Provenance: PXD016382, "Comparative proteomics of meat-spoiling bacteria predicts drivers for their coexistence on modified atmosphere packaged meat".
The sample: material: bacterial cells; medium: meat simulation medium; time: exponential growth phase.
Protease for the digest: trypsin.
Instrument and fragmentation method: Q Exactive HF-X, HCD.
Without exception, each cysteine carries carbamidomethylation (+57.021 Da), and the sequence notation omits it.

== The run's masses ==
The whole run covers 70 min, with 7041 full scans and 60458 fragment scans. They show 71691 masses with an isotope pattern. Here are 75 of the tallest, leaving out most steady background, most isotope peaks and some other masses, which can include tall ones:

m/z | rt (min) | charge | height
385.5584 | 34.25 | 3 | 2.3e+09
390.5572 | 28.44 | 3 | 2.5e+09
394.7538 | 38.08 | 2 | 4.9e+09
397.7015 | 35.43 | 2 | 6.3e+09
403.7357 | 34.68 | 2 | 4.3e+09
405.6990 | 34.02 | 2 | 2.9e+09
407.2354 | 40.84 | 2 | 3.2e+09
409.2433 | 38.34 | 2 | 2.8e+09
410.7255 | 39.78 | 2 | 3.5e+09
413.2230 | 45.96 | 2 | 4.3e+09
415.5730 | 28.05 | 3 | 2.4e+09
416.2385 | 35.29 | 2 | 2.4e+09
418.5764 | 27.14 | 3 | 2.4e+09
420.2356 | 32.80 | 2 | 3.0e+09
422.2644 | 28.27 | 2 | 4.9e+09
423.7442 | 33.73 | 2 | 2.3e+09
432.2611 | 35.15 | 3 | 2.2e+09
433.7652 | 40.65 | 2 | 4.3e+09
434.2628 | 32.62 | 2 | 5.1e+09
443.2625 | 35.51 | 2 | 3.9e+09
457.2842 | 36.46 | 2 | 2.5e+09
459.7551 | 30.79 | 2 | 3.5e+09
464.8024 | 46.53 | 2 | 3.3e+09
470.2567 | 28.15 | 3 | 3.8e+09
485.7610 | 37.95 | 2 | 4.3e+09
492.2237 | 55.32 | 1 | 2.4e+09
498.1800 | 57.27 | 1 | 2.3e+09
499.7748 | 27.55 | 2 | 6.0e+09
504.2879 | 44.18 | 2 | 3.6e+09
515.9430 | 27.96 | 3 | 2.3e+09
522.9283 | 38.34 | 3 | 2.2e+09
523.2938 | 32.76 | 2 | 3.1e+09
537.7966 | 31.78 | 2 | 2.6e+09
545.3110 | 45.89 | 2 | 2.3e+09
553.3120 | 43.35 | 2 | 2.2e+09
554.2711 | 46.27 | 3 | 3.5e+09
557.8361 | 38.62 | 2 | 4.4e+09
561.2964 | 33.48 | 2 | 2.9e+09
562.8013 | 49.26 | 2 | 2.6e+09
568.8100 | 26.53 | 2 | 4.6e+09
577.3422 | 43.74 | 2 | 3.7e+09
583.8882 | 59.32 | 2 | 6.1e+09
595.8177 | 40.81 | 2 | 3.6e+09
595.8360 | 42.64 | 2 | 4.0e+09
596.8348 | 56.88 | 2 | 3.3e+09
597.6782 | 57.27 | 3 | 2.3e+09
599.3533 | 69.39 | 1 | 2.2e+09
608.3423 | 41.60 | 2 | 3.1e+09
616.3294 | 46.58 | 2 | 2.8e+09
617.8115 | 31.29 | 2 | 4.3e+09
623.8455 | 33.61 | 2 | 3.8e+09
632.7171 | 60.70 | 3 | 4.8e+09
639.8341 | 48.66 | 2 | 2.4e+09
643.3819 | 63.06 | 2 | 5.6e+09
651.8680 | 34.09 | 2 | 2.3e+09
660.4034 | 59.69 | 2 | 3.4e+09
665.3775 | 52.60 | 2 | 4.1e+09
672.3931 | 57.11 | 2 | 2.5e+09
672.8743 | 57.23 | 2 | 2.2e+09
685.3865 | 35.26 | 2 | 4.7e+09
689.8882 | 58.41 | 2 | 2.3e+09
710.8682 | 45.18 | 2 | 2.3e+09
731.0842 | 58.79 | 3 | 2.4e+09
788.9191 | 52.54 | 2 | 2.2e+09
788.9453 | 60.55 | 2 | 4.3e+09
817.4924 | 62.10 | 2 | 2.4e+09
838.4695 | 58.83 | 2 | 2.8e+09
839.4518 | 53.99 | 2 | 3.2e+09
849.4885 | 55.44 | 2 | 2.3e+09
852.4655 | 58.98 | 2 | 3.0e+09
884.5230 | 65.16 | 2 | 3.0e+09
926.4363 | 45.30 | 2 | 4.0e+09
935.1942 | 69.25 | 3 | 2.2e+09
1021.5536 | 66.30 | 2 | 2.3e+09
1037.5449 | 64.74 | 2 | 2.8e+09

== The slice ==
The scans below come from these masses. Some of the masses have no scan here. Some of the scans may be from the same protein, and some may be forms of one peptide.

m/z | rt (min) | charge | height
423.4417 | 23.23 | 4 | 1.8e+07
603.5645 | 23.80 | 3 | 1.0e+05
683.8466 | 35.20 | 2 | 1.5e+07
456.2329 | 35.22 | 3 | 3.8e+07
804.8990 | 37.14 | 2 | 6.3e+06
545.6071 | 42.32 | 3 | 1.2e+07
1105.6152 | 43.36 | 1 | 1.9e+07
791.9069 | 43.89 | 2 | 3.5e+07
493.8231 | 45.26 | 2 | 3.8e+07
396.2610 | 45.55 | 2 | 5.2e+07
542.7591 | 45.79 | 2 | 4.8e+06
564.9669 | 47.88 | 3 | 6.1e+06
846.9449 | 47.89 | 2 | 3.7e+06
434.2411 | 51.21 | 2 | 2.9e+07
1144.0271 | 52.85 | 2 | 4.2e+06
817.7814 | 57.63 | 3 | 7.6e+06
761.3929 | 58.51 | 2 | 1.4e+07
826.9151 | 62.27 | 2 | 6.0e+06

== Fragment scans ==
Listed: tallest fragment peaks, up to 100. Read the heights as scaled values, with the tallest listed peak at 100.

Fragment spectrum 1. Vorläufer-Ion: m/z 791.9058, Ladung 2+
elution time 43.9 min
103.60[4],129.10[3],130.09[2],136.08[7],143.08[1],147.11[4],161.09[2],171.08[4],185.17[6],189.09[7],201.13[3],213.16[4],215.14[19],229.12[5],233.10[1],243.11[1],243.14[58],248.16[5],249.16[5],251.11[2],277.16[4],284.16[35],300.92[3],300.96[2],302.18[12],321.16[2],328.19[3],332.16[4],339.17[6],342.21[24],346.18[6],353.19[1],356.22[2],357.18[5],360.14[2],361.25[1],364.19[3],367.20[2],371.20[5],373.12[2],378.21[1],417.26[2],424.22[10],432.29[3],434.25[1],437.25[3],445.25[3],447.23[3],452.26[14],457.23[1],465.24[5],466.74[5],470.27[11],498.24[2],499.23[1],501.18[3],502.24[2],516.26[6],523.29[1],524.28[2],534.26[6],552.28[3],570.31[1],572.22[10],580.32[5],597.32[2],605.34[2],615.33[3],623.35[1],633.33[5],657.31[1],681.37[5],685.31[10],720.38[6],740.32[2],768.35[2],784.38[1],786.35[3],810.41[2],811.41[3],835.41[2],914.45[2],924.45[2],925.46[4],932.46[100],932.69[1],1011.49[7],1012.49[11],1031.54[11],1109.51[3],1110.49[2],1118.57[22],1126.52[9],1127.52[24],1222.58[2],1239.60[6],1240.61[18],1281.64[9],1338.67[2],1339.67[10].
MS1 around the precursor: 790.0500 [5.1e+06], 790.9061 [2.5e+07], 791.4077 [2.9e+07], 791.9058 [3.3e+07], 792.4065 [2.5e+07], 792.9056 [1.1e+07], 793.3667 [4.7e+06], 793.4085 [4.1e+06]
Sequence: STLYSVPDCQAITK
How sure: almost certain
Peak assignments: 147.11 -> y1, 248.16 -> y2, 361.25 -> y3, 432.29 -> y4, 720.38 -> y6, 835.41 -> y7, 932.46 -> y8, 466.74 -> y8^2+, 1031.54 -> y9, 1118.57 -> y10, 1281.64 -> y11, 189.09 -> b2, 302.18 -> b3, 465.24 -> b4, 552.28 -> b5, 129.10 -> y1-H2O, 130.09 -> y1-NH3, 914.45 -> y8-H2O, 171.08 -> b2-H2O, 284.16 -> b3-H2O, 447.23 -> b4-H2O, 534.26 -> b5-H2O, 633.33 -> b6-H2O, 161.09 -> a2, 437.25 -> a4, 215.14 -> int(TL), 233.10 -> int(YS-H2O), 249.16 -> int(LY-CO), 251.11 -> int(YS), 277.16 -> int(LY), 346.18 -> int(LYS-H2O), 360.14 -> int(CQA), 364.19 -> int(LYS), 373.12 -> int(PDC), 378.21 -> int(TLY), 501.18 -> int(PDCQ), 572.22 -> int(PDCQA), 685.31 -> int(PDCQAI), 136.08 -> immonium Y
Likely interfering peptide: IEVLDSNETGVGGYK (2+, m/z 790.91): 243.14 -> b2, 342.21 -> b3, 367.20 -> y3, 424.22 -> y4, 523.29 -> y5, 580.32 -> y6, 681.37 -> y7, 810.41 -> y8, 924.45 -> y9, 1011.49 -> y10, 1126.52 -> y11, 1239.60 -> y12, 1338.67 -> y13

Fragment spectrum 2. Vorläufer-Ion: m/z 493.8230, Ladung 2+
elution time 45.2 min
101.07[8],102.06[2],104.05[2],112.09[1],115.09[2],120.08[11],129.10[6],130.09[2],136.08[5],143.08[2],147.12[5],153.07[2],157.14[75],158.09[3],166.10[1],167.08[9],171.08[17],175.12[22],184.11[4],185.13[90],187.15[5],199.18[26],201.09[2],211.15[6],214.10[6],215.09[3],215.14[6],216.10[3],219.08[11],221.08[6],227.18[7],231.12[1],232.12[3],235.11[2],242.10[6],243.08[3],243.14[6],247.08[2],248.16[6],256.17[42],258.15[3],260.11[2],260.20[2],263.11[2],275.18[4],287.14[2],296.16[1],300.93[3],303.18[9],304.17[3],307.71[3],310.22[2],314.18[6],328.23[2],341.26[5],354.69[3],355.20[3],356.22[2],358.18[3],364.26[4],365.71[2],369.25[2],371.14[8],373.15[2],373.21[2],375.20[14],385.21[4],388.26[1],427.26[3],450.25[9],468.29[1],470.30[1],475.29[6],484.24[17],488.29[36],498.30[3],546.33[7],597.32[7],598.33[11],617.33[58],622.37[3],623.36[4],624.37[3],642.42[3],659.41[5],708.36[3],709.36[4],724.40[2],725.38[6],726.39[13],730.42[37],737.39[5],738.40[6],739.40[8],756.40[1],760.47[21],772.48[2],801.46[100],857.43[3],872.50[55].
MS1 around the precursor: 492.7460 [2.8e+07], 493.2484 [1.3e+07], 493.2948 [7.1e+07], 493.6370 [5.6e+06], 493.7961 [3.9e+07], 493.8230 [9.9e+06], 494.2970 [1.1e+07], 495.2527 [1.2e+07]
Sequence: IITIASIQK
How sure: highly likely
Peak assignments: 147.12 -> y1, 275.18 -> y2, 388.26 -> y3, 475.29 -> y4, 546.33 -> y5, 659.41 -> y6, 760.47 -> y7, 227.18 -> b2, 328.23 -> b3, 129.10 -> y1-H2O, 130.09 -> y1-NH3, 258.15 -> y2-NH3, 310.22 -> b3-H2O, 199.18 -> a2, 101.07 -> immonium Q
Likely interfering peptide: IAALELAER (2+, m/z 493.29): 175.12 -> y1, 185.13 -> b2, 256.17 -> b3, 304.17 -> y2, 369.25 -> b4, 375.20 -> y3, 488.29 -> y4, 498.30 -> b5, 617.33 -> y5, 730.42 -> y6, 801.46 -> y7, 872.50 -> y8

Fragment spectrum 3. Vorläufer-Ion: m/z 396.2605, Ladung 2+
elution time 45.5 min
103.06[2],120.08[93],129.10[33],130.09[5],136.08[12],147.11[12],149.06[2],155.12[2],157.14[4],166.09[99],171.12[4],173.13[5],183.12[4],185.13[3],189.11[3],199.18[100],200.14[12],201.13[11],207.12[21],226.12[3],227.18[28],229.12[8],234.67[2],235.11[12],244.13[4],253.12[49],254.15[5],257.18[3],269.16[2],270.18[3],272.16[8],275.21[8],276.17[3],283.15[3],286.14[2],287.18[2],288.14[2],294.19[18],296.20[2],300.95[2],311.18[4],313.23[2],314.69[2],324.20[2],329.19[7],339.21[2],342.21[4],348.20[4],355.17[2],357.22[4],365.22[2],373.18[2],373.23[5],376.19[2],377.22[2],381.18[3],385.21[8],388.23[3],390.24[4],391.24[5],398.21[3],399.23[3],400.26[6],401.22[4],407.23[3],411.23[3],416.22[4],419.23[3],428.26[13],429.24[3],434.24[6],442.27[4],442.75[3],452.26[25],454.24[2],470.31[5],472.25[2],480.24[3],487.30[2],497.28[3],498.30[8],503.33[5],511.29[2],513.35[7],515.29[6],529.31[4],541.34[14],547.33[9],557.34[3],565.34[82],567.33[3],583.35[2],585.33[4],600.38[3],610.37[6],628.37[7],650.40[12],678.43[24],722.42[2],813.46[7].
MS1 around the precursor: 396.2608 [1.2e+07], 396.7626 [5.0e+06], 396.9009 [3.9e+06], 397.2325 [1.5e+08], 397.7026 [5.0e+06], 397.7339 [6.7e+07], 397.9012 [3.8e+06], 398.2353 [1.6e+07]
Sequence: IIIGTFK
How sure: more likely than not
Peak assignments: 147.11 -> y1, 294.19 -> y2, 452.26 -> y4, 565.34 -> y5, 678.43 -> y6, 227.18 -> b2, 129.10 -> y1-H2O, 130.09 -> y1-NH3, 276.17 -> y2-H2O, 377.22 -> y3-H2O, 434.24 -> y4-H2O, 547.33 -> y5-H2O, 199.18 -> a2, 171.12 -> int(IG), 254.15 -> int(IGT-H2O), 272.16 -> int(IGT), 419.23 -> int(IGTF), 120.08 -> immonium F
Likely interfering peptide: AKEVLSF (2+, m/z 397.23): 166.09 -> y1, 200.14 -> b2, 253.12 -> y2, 329.19 -> b3, 428.26 -> b4, 541.34 -> b5, 628.37 -> b6, 722.42 -> y6

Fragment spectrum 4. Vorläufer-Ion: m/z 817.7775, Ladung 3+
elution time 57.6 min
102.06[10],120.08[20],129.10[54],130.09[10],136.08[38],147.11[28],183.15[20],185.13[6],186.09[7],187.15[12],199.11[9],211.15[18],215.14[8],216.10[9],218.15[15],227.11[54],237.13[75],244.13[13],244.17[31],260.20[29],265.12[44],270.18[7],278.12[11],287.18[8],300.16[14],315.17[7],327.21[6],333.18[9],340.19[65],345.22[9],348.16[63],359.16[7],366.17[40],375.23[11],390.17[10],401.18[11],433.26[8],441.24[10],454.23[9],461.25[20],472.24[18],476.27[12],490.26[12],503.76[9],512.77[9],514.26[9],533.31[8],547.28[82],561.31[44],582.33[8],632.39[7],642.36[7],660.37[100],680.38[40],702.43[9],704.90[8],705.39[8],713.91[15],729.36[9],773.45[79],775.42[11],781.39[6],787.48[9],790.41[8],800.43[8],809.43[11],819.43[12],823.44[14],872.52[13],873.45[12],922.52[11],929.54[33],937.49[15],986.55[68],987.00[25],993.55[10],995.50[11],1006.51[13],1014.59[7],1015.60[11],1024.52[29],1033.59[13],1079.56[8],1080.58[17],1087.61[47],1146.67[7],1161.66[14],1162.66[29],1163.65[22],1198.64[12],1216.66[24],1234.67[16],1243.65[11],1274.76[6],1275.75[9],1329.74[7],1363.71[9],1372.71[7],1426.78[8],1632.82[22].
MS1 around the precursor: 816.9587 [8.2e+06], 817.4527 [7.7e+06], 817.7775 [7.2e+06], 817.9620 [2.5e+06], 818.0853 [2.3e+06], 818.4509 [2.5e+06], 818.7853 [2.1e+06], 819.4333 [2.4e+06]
Sequence: KDFGIVYNSPLETGGVLIGDDIK isolated at M+1
How sure: almost certain
Peak assignments: 147.11 -> y1, 260.20 -> y2, 375.23 -> y3, 490.26 -> y4, 547.28 -> y5, 773.45 -> y7, 872.52 -> y8, 929.54 -> y9, 986.55 -> y10, 1087.61 -> y11, 1216.66 -> y12, 1329.74 -> y13, 713.91 -> y14^2+, 244.13 -> b2, 561.31 -> b5, 823.44 -> b7, 937.49 -> b8, 1024.52 -> b9, 512.77 -> b9^2+, 1234.67 -> b11, 1363.71 -> b12, 129.10 -> y1-H2O, 130.09 -> y1-NH3, 472.24 -> y4-H2O, 1198.64 -> y12-H2O, 704.90 -> y14-H2O^2+, 705.39 -> y14-NH3^2+, 993.55 -> y19-NH3^2+, 227.11 -> b2-NH3, 216.10 -> b4-NH3^2+, 1006.51 -> b9-H2O, 503.76 -> b9-H2O^2+, 781.39 -> b15-NH3^2+, 533.31 -> a5, 183.15 -> int(PL-CO), 211.15 -> int(PL), 270.18 -> int(GIV), 278.12 -> int(YN), 315.17 -> int(TGGV), 327.21 -> int(GGVL), 340.19 -> int(PLE), 401.18 -> int(IGDD), 441.24 -> int(PLET), 102.06 -> immonium E, 120.08 -> immonium F, 136.08 -> immonium Y

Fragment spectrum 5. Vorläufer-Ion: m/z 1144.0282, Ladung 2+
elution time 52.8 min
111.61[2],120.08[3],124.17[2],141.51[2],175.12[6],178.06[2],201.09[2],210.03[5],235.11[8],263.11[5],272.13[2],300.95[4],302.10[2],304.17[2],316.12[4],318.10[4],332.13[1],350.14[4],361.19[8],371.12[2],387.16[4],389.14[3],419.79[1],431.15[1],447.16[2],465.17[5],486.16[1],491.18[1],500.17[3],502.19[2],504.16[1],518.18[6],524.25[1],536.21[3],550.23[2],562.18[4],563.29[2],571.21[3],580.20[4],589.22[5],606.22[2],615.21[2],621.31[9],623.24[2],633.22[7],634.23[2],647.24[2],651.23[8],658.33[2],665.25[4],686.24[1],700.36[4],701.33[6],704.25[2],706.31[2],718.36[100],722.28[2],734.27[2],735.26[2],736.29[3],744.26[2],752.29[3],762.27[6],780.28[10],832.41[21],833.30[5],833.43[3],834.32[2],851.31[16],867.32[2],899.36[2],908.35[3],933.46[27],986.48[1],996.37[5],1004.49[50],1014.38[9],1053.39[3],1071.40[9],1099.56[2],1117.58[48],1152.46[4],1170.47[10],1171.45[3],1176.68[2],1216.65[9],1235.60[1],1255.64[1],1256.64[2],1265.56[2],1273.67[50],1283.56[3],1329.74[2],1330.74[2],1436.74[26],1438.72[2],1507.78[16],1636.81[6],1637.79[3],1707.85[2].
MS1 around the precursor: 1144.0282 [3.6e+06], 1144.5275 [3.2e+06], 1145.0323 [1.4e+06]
Sequence: DFSDDAEAYGVIATNPPYGER
How sure: almost certain
Peak assignments: 175.12 -> y1, 304.17 -> y2, 361.19 -> y3, 524.25 -> y4, 621.31 -> y5, 718.36 -> y6, 832.41 -> y7, 933.46 -> y8, 1004.49 -> y9, 1117.58 -> y10, 1216.65 -> y11, 1273.67 -> y12, 1436.74 -> y13, 1507.78 -> y14, 1636.81 -> y15, 1707.85 -> y16, 263.11 -> b2, 350.14 -> b3, 465.17 -> b4, 580.20 -> b5, 651.23 -> b6, 780.28 -> b7, 851.31 -> b8, 1014.38 -> b9, 1071.40 -> b10, 1170.47 -> b11, 1283.56 -> b12, 700.36 -> y6-H2O, 701.33 -> y6-NH3, 986.48 -> y9-H2O, 1099.56 -> y10-H2O, 1256.64 -> y12-NH3, 332.13 -> b3-H2O, 447.16 -> b4-H2O, 562.18 -> b5-H2O, 633.22 -> b6-H2O, 762.27 -> b7-H2O, 833.30 -> b8-H2O, 996.37 -> b9-H2O, 1053.39 -> b10-H2O, 1152.46 -> b11-H2O, 235.11 -> a2, 623.24 -> a6, 201.09 -> int(AE), 272.13 -> int(AEA), 302.10 -> int(DDA), 316.12 -> int(DAE), 318.10 -> int(SDD), 387.16 -> int(DAEA), 389.14 -> int(SDDA), 431.15 -> int(DDAE), 120.08 -> immonium F

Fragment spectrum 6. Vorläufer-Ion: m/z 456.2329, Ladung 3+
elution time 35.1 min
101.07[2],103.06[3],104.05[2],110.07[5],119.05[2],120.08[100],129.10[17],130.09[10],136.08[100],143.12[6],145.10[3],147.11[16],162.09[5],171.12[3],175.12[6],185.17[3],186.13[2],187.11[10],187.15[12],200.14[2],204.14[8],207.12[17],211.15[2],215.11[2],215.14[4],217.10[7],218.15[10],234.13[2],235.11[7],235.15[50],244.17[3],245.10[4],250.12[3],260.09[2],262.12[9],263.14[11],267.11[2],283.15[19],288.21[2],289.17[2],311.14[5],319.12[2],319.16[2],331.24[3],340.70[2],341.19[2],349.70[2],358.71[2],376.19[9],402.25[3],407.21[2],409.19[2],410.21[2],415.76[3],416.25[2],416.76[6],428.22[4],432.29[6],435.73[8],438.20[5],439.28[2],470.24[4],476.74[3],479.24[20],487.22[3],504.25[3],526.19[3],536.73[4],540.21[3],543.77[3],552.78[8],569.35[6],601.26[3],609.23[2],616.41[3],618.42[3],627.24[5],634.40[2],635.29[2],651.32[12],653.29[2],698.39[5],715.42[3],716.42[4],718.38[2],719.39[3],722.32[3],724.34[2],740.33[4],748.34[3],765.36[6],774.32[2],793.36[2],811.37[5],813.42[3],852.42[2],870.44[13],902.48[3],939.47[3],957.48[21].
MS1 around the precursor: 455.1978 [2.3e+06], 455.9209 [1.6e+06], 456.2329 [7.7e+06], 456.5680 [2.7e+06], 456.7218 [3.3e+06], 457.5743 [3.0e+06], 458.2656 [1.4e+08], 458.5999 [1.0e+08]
Sequence: VYFSGDEHTIAK
How sure: almost certain
Peak assignments: 147.11 -> y1, 218.15 -> y2, 331.24 -> y3, 432.29 -> y4, 569.35 -> y5, 698.39 -> y6, 349.70 -> y6^2+, 813.42 -> y7, 407.21 -> y7^2+, 870.44 -> y8, 435.73 -> y8^2+, 957.48 -> y9, 479.24 -> y9^2+, 552.78 -> y10^2+, 263.14 -> b2, 129.10 -> y1-H2O, 130.09 -> y1-NH3, 200.14 -> y2-H2O, 340.70 -> y6-H2O^2+, 852.42 -> y8-H2O, 939.47 -> y9-H2O, 470.24 -> y9-H2O^2+, 543.77 -> y10-H2O^2+, 235.15 -> a2, 187.15 -> int(TI-CO), 207.12 -> int(FS-CO), 215.14 -> int(TI), 235.11 -> int(FS), 260.09 -> int(SGD), 267.11 -> int(EH), 283.15 -> int(YF-CO), 311.14 -> int(YF), 110.07 -> immonium H, 120.08 -> immonium F, 136.08 -> immonium Y

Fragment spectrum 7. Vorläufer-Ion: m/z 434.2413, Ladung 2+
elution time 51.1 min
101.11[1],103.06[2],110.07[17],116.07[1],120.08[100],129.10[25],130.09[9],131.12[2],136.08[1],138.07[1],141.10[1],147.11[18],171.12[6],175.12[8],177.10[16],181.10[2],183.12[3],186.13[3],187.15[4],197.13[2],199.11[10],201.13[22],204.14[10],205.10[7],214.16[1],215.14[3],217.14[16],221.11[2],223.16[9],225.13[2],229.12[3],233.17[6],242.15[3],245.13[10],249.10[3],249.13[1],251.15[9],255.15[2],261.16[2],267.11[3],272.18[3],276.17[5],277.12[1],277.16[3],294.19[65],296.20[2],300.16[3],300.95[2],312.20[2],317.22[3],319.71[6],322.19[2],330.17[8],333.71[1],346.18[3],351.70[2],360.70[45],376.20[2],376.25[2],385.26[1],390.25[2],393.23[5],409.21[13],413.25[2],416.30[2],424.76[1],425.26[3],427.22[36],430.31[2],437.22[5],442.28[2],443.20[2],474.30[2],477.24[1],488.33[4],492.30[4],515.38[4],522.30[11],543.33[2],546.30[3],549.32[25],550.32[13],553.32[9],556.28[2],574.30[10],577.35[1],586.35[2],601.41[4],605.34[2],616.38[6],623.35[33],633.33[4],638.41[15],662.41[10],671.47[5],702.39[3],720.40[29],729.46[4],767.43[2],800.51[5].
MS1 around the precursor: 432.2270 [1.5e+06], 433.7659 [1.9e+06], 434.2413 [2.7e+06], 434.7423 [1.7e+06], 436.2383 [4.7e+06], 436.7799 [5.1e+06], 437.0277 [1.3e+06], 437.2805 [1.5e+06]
Sequence: FPTIDFK
How sure: almost certain
Peak assignments: 147.11 -> y1, 294.19 -> y2, 409.21 -> y3, 522.30 -> y4, 623.35 -> y5, 720.40 -> y6, 360.70 -> y6^2+, 245.13 -> b2, 346.18 -> b3, 574.30 -> b5, 129.10 -> y1-H2O, 130.09 -> y1-NH3, 276.17 -> y2-H2O, 277.16 -> y2-NH3, 605.34 -> y5-H2O, 702.39 -> y6-H2O, 351.70 -> y6-H2O^2+, 556.28 -> b5-H2O, 217.14 -> a2, 546.30 -> a5, 171.12 -> int(PT-CO), 181.10 -> int(PT-H2O), 187.15 -> int(TI-CO), 197.13 -> int(TI-H2O), 199.11 -> int(PT), 201.13 -> int(ID-CO), 215.14 -> int(TI), 229.12 -> int(ID), 312.20 -> int(PTI), 330.17 -> int(TID), 427.22 -> int(PTID), 477.24 -> int(TIDF), 101.11 -> immonium K, 120.08 -> immonium F
Likely interfering peptide: GFIGVAFR (2+, m/z 433.75): 175.12 -> y1, 205.10 -> b2, 322.19 -> y2, 393.23 -> y3, 492.30 -> y4, 549.32 -> y5, 662.41 -> y6

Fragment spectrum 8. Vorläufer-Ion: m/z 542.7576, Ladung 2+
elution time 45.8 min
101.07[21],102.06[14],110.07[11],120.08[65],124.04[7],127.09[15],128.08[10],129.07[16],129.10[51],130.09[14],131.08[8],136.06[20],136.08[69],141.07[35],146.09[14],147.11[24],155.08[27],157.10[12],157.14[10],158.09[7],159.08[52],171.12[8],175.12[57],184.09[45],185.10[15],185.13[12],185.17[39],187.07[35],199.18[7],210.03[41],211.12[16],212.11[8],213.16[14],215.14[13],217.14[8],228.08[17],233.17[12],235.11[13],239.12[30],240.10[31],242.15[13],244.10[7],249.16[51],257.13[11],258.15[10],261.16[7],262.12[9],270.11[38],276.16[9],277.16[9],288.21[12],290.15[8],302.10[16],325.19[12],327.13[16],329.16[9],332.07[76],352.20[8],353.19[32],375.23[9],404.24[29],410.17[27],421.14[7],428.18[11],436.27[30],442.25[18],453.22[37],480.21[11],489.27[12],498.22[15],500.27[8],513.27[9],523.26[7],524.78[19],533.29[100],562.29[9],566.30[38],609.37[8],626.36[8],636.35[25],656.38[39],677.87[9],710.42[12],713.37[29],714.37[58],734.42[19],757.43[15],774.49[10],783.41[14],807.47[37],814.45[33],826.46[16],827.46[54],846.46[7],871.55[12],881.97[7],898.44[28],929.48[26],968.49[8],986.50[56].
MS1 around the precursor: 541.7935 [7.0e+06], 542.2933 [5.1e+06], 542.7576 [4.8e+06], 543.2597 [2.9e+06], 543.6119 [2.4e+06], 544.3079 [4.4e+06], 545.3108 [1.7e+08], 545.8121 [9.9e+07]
Sequence: GEDFFNVEK
How sure: highly likely
Peak assignments: 147.11 -> y1, 276.16 -> y2, 375.23 -> y3, 489.27 -> y4, 636.35 -> y5, 783.41 -> y6, 898.44 -> y7, 187.07 -> b2, 302.10 -> b3, 129.10 -> y1-H2O, 130.09 -> y1-NH3, 258.15 -> y2-H2O, 159.08 -> a2, 102.06 -> immonium E, 120.08 -> immonium F
Likely interfering peptide: IYPTSYLVK (2+, m/z 542.32): 277.16 -> b2, 562.29 -> b5, 609.37 -> y5, 710.42 -> y6, 807.47 -> y7

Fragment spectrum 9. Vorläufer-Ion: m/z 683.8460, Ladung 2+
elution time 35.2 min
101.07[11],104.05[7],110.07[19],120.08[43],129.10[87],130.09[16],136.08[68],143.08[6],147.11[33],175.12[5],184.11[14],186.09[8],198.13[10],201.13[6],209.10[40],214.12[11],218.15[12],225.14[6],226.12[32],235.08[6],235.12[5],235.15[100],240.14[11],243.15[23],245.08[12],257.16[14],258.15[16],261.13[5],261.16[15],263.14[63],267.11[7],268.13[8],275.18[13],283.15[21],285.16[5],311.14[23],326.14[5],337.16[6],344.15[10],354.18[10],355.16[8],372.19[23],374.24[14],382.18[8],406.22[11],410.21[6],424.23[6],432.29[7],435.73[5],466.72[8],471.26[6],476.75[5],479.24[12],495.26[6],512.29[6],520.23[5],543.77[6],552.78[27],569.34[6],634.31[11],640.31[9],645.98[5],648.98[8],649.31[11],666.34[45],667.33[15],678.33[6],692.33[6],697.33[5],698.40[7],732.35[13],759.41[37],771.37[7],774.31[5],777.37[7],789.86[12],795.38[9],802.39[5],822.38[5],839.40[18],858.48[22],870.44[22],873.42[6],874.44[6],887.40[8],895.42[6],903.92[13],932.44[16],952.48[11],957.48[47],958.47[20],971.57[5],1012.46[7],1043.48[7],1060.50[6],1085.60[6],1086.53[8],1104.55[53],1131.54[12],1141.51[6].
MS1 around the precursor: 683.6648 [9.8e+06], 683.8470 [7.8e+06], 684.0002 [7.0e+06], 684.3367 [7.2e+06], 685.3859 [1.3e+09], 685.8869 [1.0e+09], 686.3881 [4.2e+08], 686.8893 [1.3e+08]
Same neutral mass as scan 6, in a different charge state and at about the same time. Recurring here: scan 6's y4, y5, y6, y8, y8^2+, y9, y9^2+ and y10^2+.
Sequence: VYFSGDEHTIAK
How sure: almost certain
Peak assignments: 147.11 -> y1, 218.15 -> y2, 432.29 -> y4, 569.34 -> y5, 698.40 -> y6, 870.44 -> y8, 435.73 -> y8^2+, 957.48 -> y9, 479.24 -> y9^2+, 1104.55 -> y10, 552.78 -> y10^2+, 634.31 -> y11^2+, 263.14 -> b2, 410.21 -> b3, 129.10 -> y1-H2O, 130.09 -> y1-NH3, 201.13 -> y2-NH3, 1086.53 -> y10-H2O, 543.77 -> y10-H2O^2+, 235.15 -> a2, 110.07 -> immonium H, 120.08 -> immonium F, 136.08 -> immonium Y

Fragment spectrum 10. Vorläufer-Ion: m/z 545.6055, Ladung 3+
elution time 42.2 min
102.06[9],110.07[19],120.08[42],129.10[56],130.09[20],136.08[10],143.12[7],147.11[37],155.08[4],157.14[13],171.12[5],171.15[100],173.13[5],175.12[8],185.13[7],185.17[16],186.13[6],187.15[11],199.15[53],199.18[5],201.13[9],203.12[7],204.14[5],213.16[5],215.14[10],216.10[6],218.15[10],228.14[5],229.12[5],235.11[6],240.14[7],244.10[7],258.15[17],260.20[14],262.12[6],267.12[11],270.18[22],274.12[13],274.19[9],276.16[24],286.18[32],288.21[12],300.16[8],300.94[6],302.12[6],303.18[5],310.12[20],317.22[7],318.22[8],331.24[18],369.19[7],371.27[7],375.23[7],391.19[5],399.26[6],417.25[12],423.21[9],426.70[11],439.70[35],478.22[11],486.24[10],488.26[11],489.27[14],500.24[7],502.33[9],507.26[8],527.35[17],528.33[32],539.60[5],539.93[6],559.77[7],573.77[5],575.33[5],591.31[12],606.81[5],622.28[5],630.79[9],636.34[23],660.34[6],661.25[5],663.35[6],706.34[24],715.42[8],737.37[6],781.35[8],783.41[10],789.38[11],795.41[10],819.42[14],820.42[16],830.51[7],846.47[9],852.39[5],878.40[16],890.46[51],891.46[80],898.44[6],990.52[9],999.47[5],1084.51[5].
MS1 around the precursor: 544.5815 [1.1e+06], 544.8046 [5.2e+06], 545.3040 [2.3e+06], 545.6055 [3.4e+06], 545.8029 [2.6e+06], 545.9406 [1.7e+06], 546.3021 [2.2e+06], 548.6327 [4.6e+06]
Against scan 8, this peptide measures about 550.29 Da heavier. Shared peaks include scan 8's y1, y2, y3, y4, y5, y6 and y7. Shifted by that mass: scan 8's b2 to 737.37 (b7 here), b3 to 852.39 (b8 here).
Sequence: DGHIKGEDFFNVEK
How sure: almost certain
Peak assignments: 147.11 -> y1, 276.16 -> y2, 375.23 -> y3, 489.27 -> y4, 636.34 -> y5, 783.41 -> y6, 898.44 -> y7, 1084.51 -> y9, 606.81 -> y10^2+, 663.35 -> y11^2+, 488.26 -> y12^3+, 507.26 -> y13^3+, 310.12 -> b3, 423.21 -> b4, 737.37 -> b7, 369.19 -> b7^2+, 852.39 -> b8, 426.70 -> b8^2+, 999.47 -> b9, 500.24 -> b9^2+, 573.77 -> b10^2+, 630.79 -> b11^2+, 129.10 -> y1-H2O, 130.09 -> y1-NH3, 258.15 -> y2-H2O, 622.28 -> b11-NH3^2+, 539.60 -> prec-H2O^3+, 539.93 -> prec-NH3^3+, 102.06 -> immonium E, 110.07 -> immonium H, 120.08 -> immonium F
Likely interfering peptide: VVAIDISDEK (2+, m/z 544.80): 199.15 -> b2, 270.18 -> b3, 391.19 -> y3, 478.22 -> y4, 591.31 -> y5, 706.34 -> y6, 819.42 -> y7, 890.46 -> y8

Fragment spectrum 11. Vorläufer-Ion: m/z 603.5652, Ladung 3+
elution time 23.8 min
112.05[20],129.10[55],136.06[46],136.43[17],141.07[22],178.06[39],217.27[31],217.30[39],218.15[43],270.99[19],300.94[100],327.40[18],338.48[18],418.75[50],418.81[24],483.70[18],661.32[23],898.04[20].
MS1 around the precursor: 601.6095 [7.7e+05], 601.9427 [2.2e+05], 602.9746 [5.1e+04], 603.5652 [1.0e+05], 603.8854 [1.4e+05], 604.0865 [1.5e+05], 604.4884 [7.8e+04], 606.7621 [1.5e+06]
Sequence: not identified

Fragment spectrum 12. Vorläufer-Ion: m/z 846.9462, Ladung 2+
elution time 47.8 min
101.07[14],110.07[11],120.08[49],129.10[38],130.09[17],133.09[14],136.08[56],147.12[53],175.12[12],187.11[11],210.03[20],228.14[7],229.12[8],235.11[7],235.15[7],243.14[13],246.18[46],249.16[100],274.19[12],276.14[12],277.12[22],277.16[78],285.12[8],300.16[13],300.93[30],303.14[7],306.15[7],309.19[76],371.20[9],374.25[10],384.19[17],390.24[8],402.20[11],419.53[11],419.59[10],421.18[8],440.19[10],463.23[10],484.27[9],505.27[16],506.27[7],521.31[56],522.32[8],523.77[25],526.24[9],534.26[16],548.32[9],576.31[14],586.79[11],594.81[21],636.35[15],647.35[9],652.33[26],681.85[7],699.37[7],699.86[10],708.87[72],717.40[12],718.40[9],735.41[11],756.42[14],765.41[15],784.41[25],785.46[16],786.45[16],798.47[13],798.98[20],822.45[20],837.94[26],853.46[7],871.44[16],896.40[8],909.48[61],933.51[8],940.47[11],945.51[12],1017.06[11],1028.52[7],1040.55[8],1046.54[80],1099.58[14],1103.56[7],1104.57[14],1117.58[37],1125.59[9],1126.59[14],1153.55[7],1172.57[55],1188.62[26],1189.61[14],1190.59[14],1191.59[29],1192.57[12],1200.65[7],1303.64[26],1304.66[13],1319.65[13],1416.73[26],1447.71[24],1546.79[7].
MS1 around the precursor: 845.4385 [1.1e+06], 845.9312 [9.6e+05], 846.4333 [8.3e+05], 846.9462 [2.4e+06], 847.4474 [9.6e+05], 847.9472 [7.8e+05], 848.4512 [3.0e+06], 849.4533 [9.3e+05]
Sequence: YILDAAHSSVDFQVK
How sure: almost certain
Peak assignments: 147.12 -> y1, 246.18 -> y2, 374.25 -> y3, 521.31 -> y4, 636.35 -> y5, 735.41 -> y6, 822.45 -> y7, 909.48 -> y8, 1046.54 -> y9, 523.77 -> y9^2+, 1117.58 -> y10, 1188.62 -> y11, 594.81 -> y11^2+, 1303.64 -> y12, 652.33 -> y12^2+, 1416.73 -> y13, 708.87 -> y13^2+, 765.41 -> y14^2+, 277.16 -> b2, 390.24 -> b3, 505.27 -> b4, 576.31 -> b5, 647.35 -> b6, 784.41 -> b7, 871.44 -> b8, 1172.57 -> b11, 586.79 -> b11^2+, 1319.65 -> b12, 1447.71 -> b13, 1546.79 -> b14, 129.10 -> y1-H2O, 130.09 -> y1-NH3, 717.40 -> y6-H2O, 718.40 -> y6-NH3, 1028.52 -> y9-H2O, 1099.58 -> y10-H2O, 699.86 -> y13-H2O^2+, 756.42 -> y14-H2O^2+, 940.47 -> b9-H2O, 249.16 -> a2, 548.32 -> a5, 837.94 -> prec-H2O^2+, 187.11 -> int(SV), 228.14 -> int(QV), 229.12 -> int(LD), 276.14 -> int(FQ), 300.16 -> int(LDA), 101.07 -> immonium Q, 110.07 -> immonium H, 120.08 -> immonium F, 136.08 -> immonium Y

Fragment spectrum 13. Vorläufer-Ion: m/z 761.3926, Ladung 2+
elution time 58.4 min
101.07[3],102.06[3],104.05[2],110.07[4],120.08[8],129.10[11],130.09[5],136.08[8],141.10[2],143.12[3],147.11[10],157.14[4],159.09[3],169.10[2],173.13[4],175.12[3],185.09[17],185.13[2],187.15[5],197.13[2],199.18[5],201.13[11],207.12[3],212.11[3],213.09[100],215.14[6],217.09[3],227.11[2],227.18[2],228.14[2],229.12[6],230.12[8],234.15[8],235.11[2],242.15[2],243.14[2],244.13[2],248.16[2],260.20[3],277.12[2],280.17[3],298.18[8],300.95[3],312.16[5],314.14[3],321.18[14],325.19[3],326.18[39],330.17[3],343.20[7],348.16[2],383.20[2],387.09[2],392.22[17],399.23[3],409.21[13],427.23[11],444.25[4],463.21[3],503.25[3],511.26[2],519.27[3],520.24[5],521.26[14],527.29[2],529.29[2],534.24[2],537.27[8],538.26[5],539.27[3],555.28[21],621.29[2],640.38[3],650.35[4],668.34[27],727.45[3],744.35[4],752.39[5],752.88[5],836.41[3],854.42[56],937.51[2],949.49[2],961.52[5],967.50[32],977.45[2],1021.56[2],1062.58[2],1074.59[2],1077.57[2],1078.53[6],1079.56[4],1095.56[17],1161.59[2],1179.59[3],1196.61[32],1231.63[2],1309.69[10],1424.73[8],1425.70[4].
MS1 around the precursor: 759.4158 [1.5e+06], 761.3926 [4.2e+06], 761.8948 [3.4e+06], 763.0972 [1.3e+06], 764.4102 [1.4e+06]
Sequence: PDITQIWFEASSK
How sure: almost certain
Peak assignments: 147.11 -> y1, 234.15 -> y2, 321.18 -> y3, 392.22 -> y4, 521.26 -> y5, 854.42 -> y7, 967.50 -> y8, 1095.56 -> y9, 1196.61 -> y10, 1309.69 -> y11, 1424.73 -> y12, 213.09 -> b2, 326.18 -> b3, 427.23 -> b4, 555.28 -> b5, 129.10 -> y1-H2O, 130.09 -> y1-NH3, 503.25 -> y5-H2O, 836.41 -> y7-H2O, 949.49 -> y8-H2O, 1078.53 -> y9-NH3, 539.27 -> y9-H2O^2+, 1179.59 -> y10-NH3, 409.21 -> b4-H2O, 537.27 -> b5-H2O, 538.26 -> b5-NH3, 185.09 -> a2, 298.18 -> a3, 399.23 -> a4, 527.29 -> a5, 752.39 -> prec-H2O^2+, 752.88 -> prec-NH3^2+, 187.15 -> int(IT-CO), 197.13 -> int(IT-H2O), 201.13 -> int(DI-CO), 212.11 -> int(TQ-H2O), 215.14 -> int(IT), 229.12 -> int(DI), 230.12 -> int(TQ), 242.15 -> int(QI), 277.12 -> int(FE), 312.16 -> int(DIT-H2O), 325.19 -> int(ITQ-H2O), 330.17 -> int(DIT), 343.20 -> int(ITQ), 348.16 -> int(FEA), 529.29 -> int(TQIW), 534.24 -> int(WFEA), 101.07 -> immonium Q, 102.06 -> immonium E, 120.08 -> immonium F, 159.09 -> immonium W

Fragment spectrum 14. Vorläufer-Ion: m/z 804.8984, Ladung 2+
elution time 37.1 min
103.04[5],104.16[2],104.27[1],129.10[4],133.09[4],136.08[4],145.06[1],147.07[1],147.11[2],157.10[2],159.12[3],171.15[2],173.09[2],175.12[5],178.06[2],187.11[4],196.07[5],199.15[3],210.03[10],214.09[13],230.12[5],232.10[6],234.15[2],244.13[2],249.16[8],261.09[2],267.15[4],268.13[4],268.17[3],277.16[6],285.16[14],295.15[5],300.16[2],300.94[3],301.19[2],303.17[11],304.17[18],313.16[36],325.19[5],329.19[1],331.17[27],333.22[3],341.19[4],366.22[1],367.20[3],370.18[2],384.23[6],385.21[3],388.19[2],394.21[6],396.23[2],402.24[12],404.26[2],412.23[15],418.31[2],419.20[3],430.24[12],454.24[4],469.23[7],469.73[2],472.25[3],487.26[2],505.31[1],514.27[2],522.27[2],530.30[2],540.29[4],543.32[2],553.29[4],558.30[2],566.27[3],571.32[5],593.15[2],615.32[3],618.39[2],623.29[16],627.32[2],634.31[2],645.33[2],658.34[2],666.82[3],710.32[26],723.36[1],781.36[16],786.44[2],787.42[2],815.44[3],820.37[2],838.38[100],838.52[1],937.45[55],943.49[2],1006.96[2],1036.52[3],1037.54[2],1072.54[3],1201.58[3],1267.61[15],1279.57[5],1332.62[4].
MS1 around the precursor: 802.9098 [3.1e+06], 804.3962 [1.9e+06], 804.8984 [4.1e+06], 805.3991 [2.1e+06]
Sequence: YLMEEQSITTHEK
How sure: highly likely
Peak assignments: 147.11 -> y1, 514.27 -> y4, 615.32 -> y5, 815.44 -> y7, 943.49 -> y8, 472.25 -> y8^2+, 1072.54 -> y9, 1201.58 -> y10, 1332.62 -> y11, 666.82 -> y11^2+, 723.36 -> y12^2+, 277.16 -> b2, 129.10 -> y1-H2O, 249.16 -> a2, 136.08 -> immonium Y

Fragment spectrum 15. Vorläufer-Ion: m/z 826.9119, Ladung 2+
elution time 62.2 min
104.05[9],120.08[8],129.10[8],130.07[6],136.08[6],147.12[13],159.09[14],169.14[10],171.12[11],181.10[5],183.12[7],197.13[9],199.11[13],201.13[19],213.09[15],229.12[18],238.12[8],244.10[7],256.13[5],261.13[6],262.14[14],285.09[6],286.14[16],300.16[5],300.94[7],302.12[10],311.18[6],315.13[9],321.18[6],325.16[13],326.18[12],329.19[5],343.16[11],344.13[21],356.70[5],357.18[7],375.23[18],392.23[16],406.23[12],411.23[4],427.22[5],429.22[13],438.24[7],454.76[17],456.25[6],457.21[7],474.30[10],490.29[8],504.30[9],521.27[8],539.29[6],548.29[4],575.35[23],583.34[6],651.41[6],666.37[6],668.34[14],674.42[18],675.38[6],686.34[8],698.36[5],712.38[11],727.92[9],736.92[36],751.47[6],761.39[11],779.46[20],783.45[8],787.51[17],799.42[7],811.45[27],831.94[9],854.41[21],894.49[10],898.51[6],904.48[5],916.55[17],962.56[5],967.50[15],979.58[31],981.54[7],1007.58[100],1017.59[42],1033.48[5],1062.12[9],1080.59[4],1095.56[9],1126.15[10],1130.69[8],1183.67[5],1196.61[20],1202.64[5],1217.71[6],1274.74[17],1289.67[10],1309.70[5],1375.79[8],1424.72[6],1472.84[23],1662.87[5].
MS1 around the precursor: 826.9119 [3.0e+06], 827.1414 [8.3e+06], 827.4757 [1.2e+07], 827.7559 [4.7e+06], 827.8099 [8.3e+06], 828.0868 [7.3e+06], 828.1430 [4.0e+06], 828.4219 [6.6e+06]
Compared with scan 13, the neutral mass is about 131.04 Da heavier. Recurring here: that scan's y3, y5, y7, y8, y9, y10, y11 and y12. Moved by the same mass: that scan's b2 to 344.13 (b3 here), b3 to 457.21 (b4 here).
Sequence: MPDITQIWFEASSK
How sure: almost certain
Peak assignments: 147.12 -> y1, 321.18 -> y3, 521.27 -> y5, 668.34 -> y6, 854.41 -> y7, 967.50 -> y8, 1095.56 -> y9, 548.29 -> y9^2+, 1196.61 -> y10, 1309.70 -> y11, 1424.72 -> y12, 761.39 -> y13^2+, 344.13 -> b3, 457.21 -> b4, 799.42 -> b7, 129.10 -> y1-H2O, 429.22 -> a4, 104.05 -> immonium M, 120.08 -> immonium F, 159.09 -> immonium W
Likely interfering peptide: LDGAAQRVPVPTGSLTELVTVLDK (3+, m/z 827.15): 229.12 -> b2, 262.14 -> y2, 286.14 -> b3, 357.18 -> b4, 375.23 -> y3, 474.30 -> y4, 575.35 -> y5, 674.42 -> y6, 712.38 -> b7, 787.51 -> y7, 811.45 -> b8, 916.55 -> y8, 1007.58 -> b10, 1017.59 -> y9, 1130.69 -> y10, 1217.71 -> y11, 1274.74 -> y12, 1375.79 -> y13, 1472.84 -> y14

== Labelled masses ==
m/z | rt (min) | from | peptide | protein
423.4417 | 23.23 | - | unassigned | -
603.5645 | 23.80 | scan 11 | unassigned | -
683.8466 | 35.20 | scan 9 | VYFSGDEHTIAK | Class I SAM-dependent RNA methyltransferase (A0A1D2KLR2)
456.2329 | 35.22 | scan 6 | VYFSGDEHTIAK | Class I SAM-dependent RNA methyltransferase (A0A1D2KLR2)
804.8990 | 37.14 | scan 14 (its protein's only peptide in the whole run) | YLMEEQSITTHEK | Uncharacterized protein (A0A1D2L3L7) (rests on one peptide)
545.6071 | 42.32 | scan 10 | DGHIKGEDFFNVEK | Polyisoprenoid-binding protein (A0A1D2LJM3)
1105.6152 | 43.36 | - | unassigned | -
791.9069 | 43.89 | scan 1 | STLYSVPDCQAITK | Class I SAM-dependent RNA methyltransferase (A0A1D2KLR2)
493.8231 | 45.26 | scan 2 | IITIASIQK | dnaA
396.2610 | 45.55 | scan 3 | IIIGTFK (uncertain) | Class I SAM-dependent RNA methyltransferase (A0A1D2KLR2), if the peptide is right
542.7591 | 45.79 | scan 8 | GEDFFNVEK | Polyisoprenoid-binding protein (A0A1D2LJM3)
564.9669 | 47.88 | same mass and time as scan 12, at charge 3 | YILDAAHSSVDFQVK | Polyisoprenoid-binding protein (A0A1D2LJM3)
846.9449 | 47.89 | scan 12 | YILDAAHSSVDFQVK | Polyisoprenoid-binding protein (A0A1D2LJM3)
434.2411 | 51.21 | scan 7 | FPTIDFK | Polyisoprenoid-binding protein (A0A1D2LJM3)
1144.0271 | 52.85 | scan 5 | DFSDDAEAYGVIATNPPYGER | Class I SAM-dependent RNA methyltransferase (A0A1D2KLR2)
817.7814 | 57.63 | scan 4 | KDFGIVYNSPLETGGVLIGDDIK isolated at M+1 | Polyisoprenoid-binding protein (A0A1D2LJM3)
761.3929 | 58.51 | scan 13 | PDITQIWFEASSK | dnaA
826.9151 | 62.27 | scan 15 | MPDITQIWFEASSK | dnaA

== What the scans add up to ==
- Scans 1, 5, 6 and 9: 3 peptides of Class I SAM-dependent RNA methyltransferase (CNY62_10755, A0A1D2KLR2). These scans cover residues 37-48, 102-115 and 291-311 of its 384 residues. Scan 3 may belong here too.
- Scans 2, 13 and 15: 3 peptides of Chromosomal replication initiator protein DnaA (dnaA, A0A1D2KLJ2). These scans cover residues 1-14 and 353-361 of its 447 residues.
- Scans 4, 7, 8, 10 and 12: 5 peptides of Polyisoprenoid-binding protein (BTBSAS_160019, A0A1D2LJM3). These scans cover residues 6-20, 67-87 and 145-167 of its 178 residues.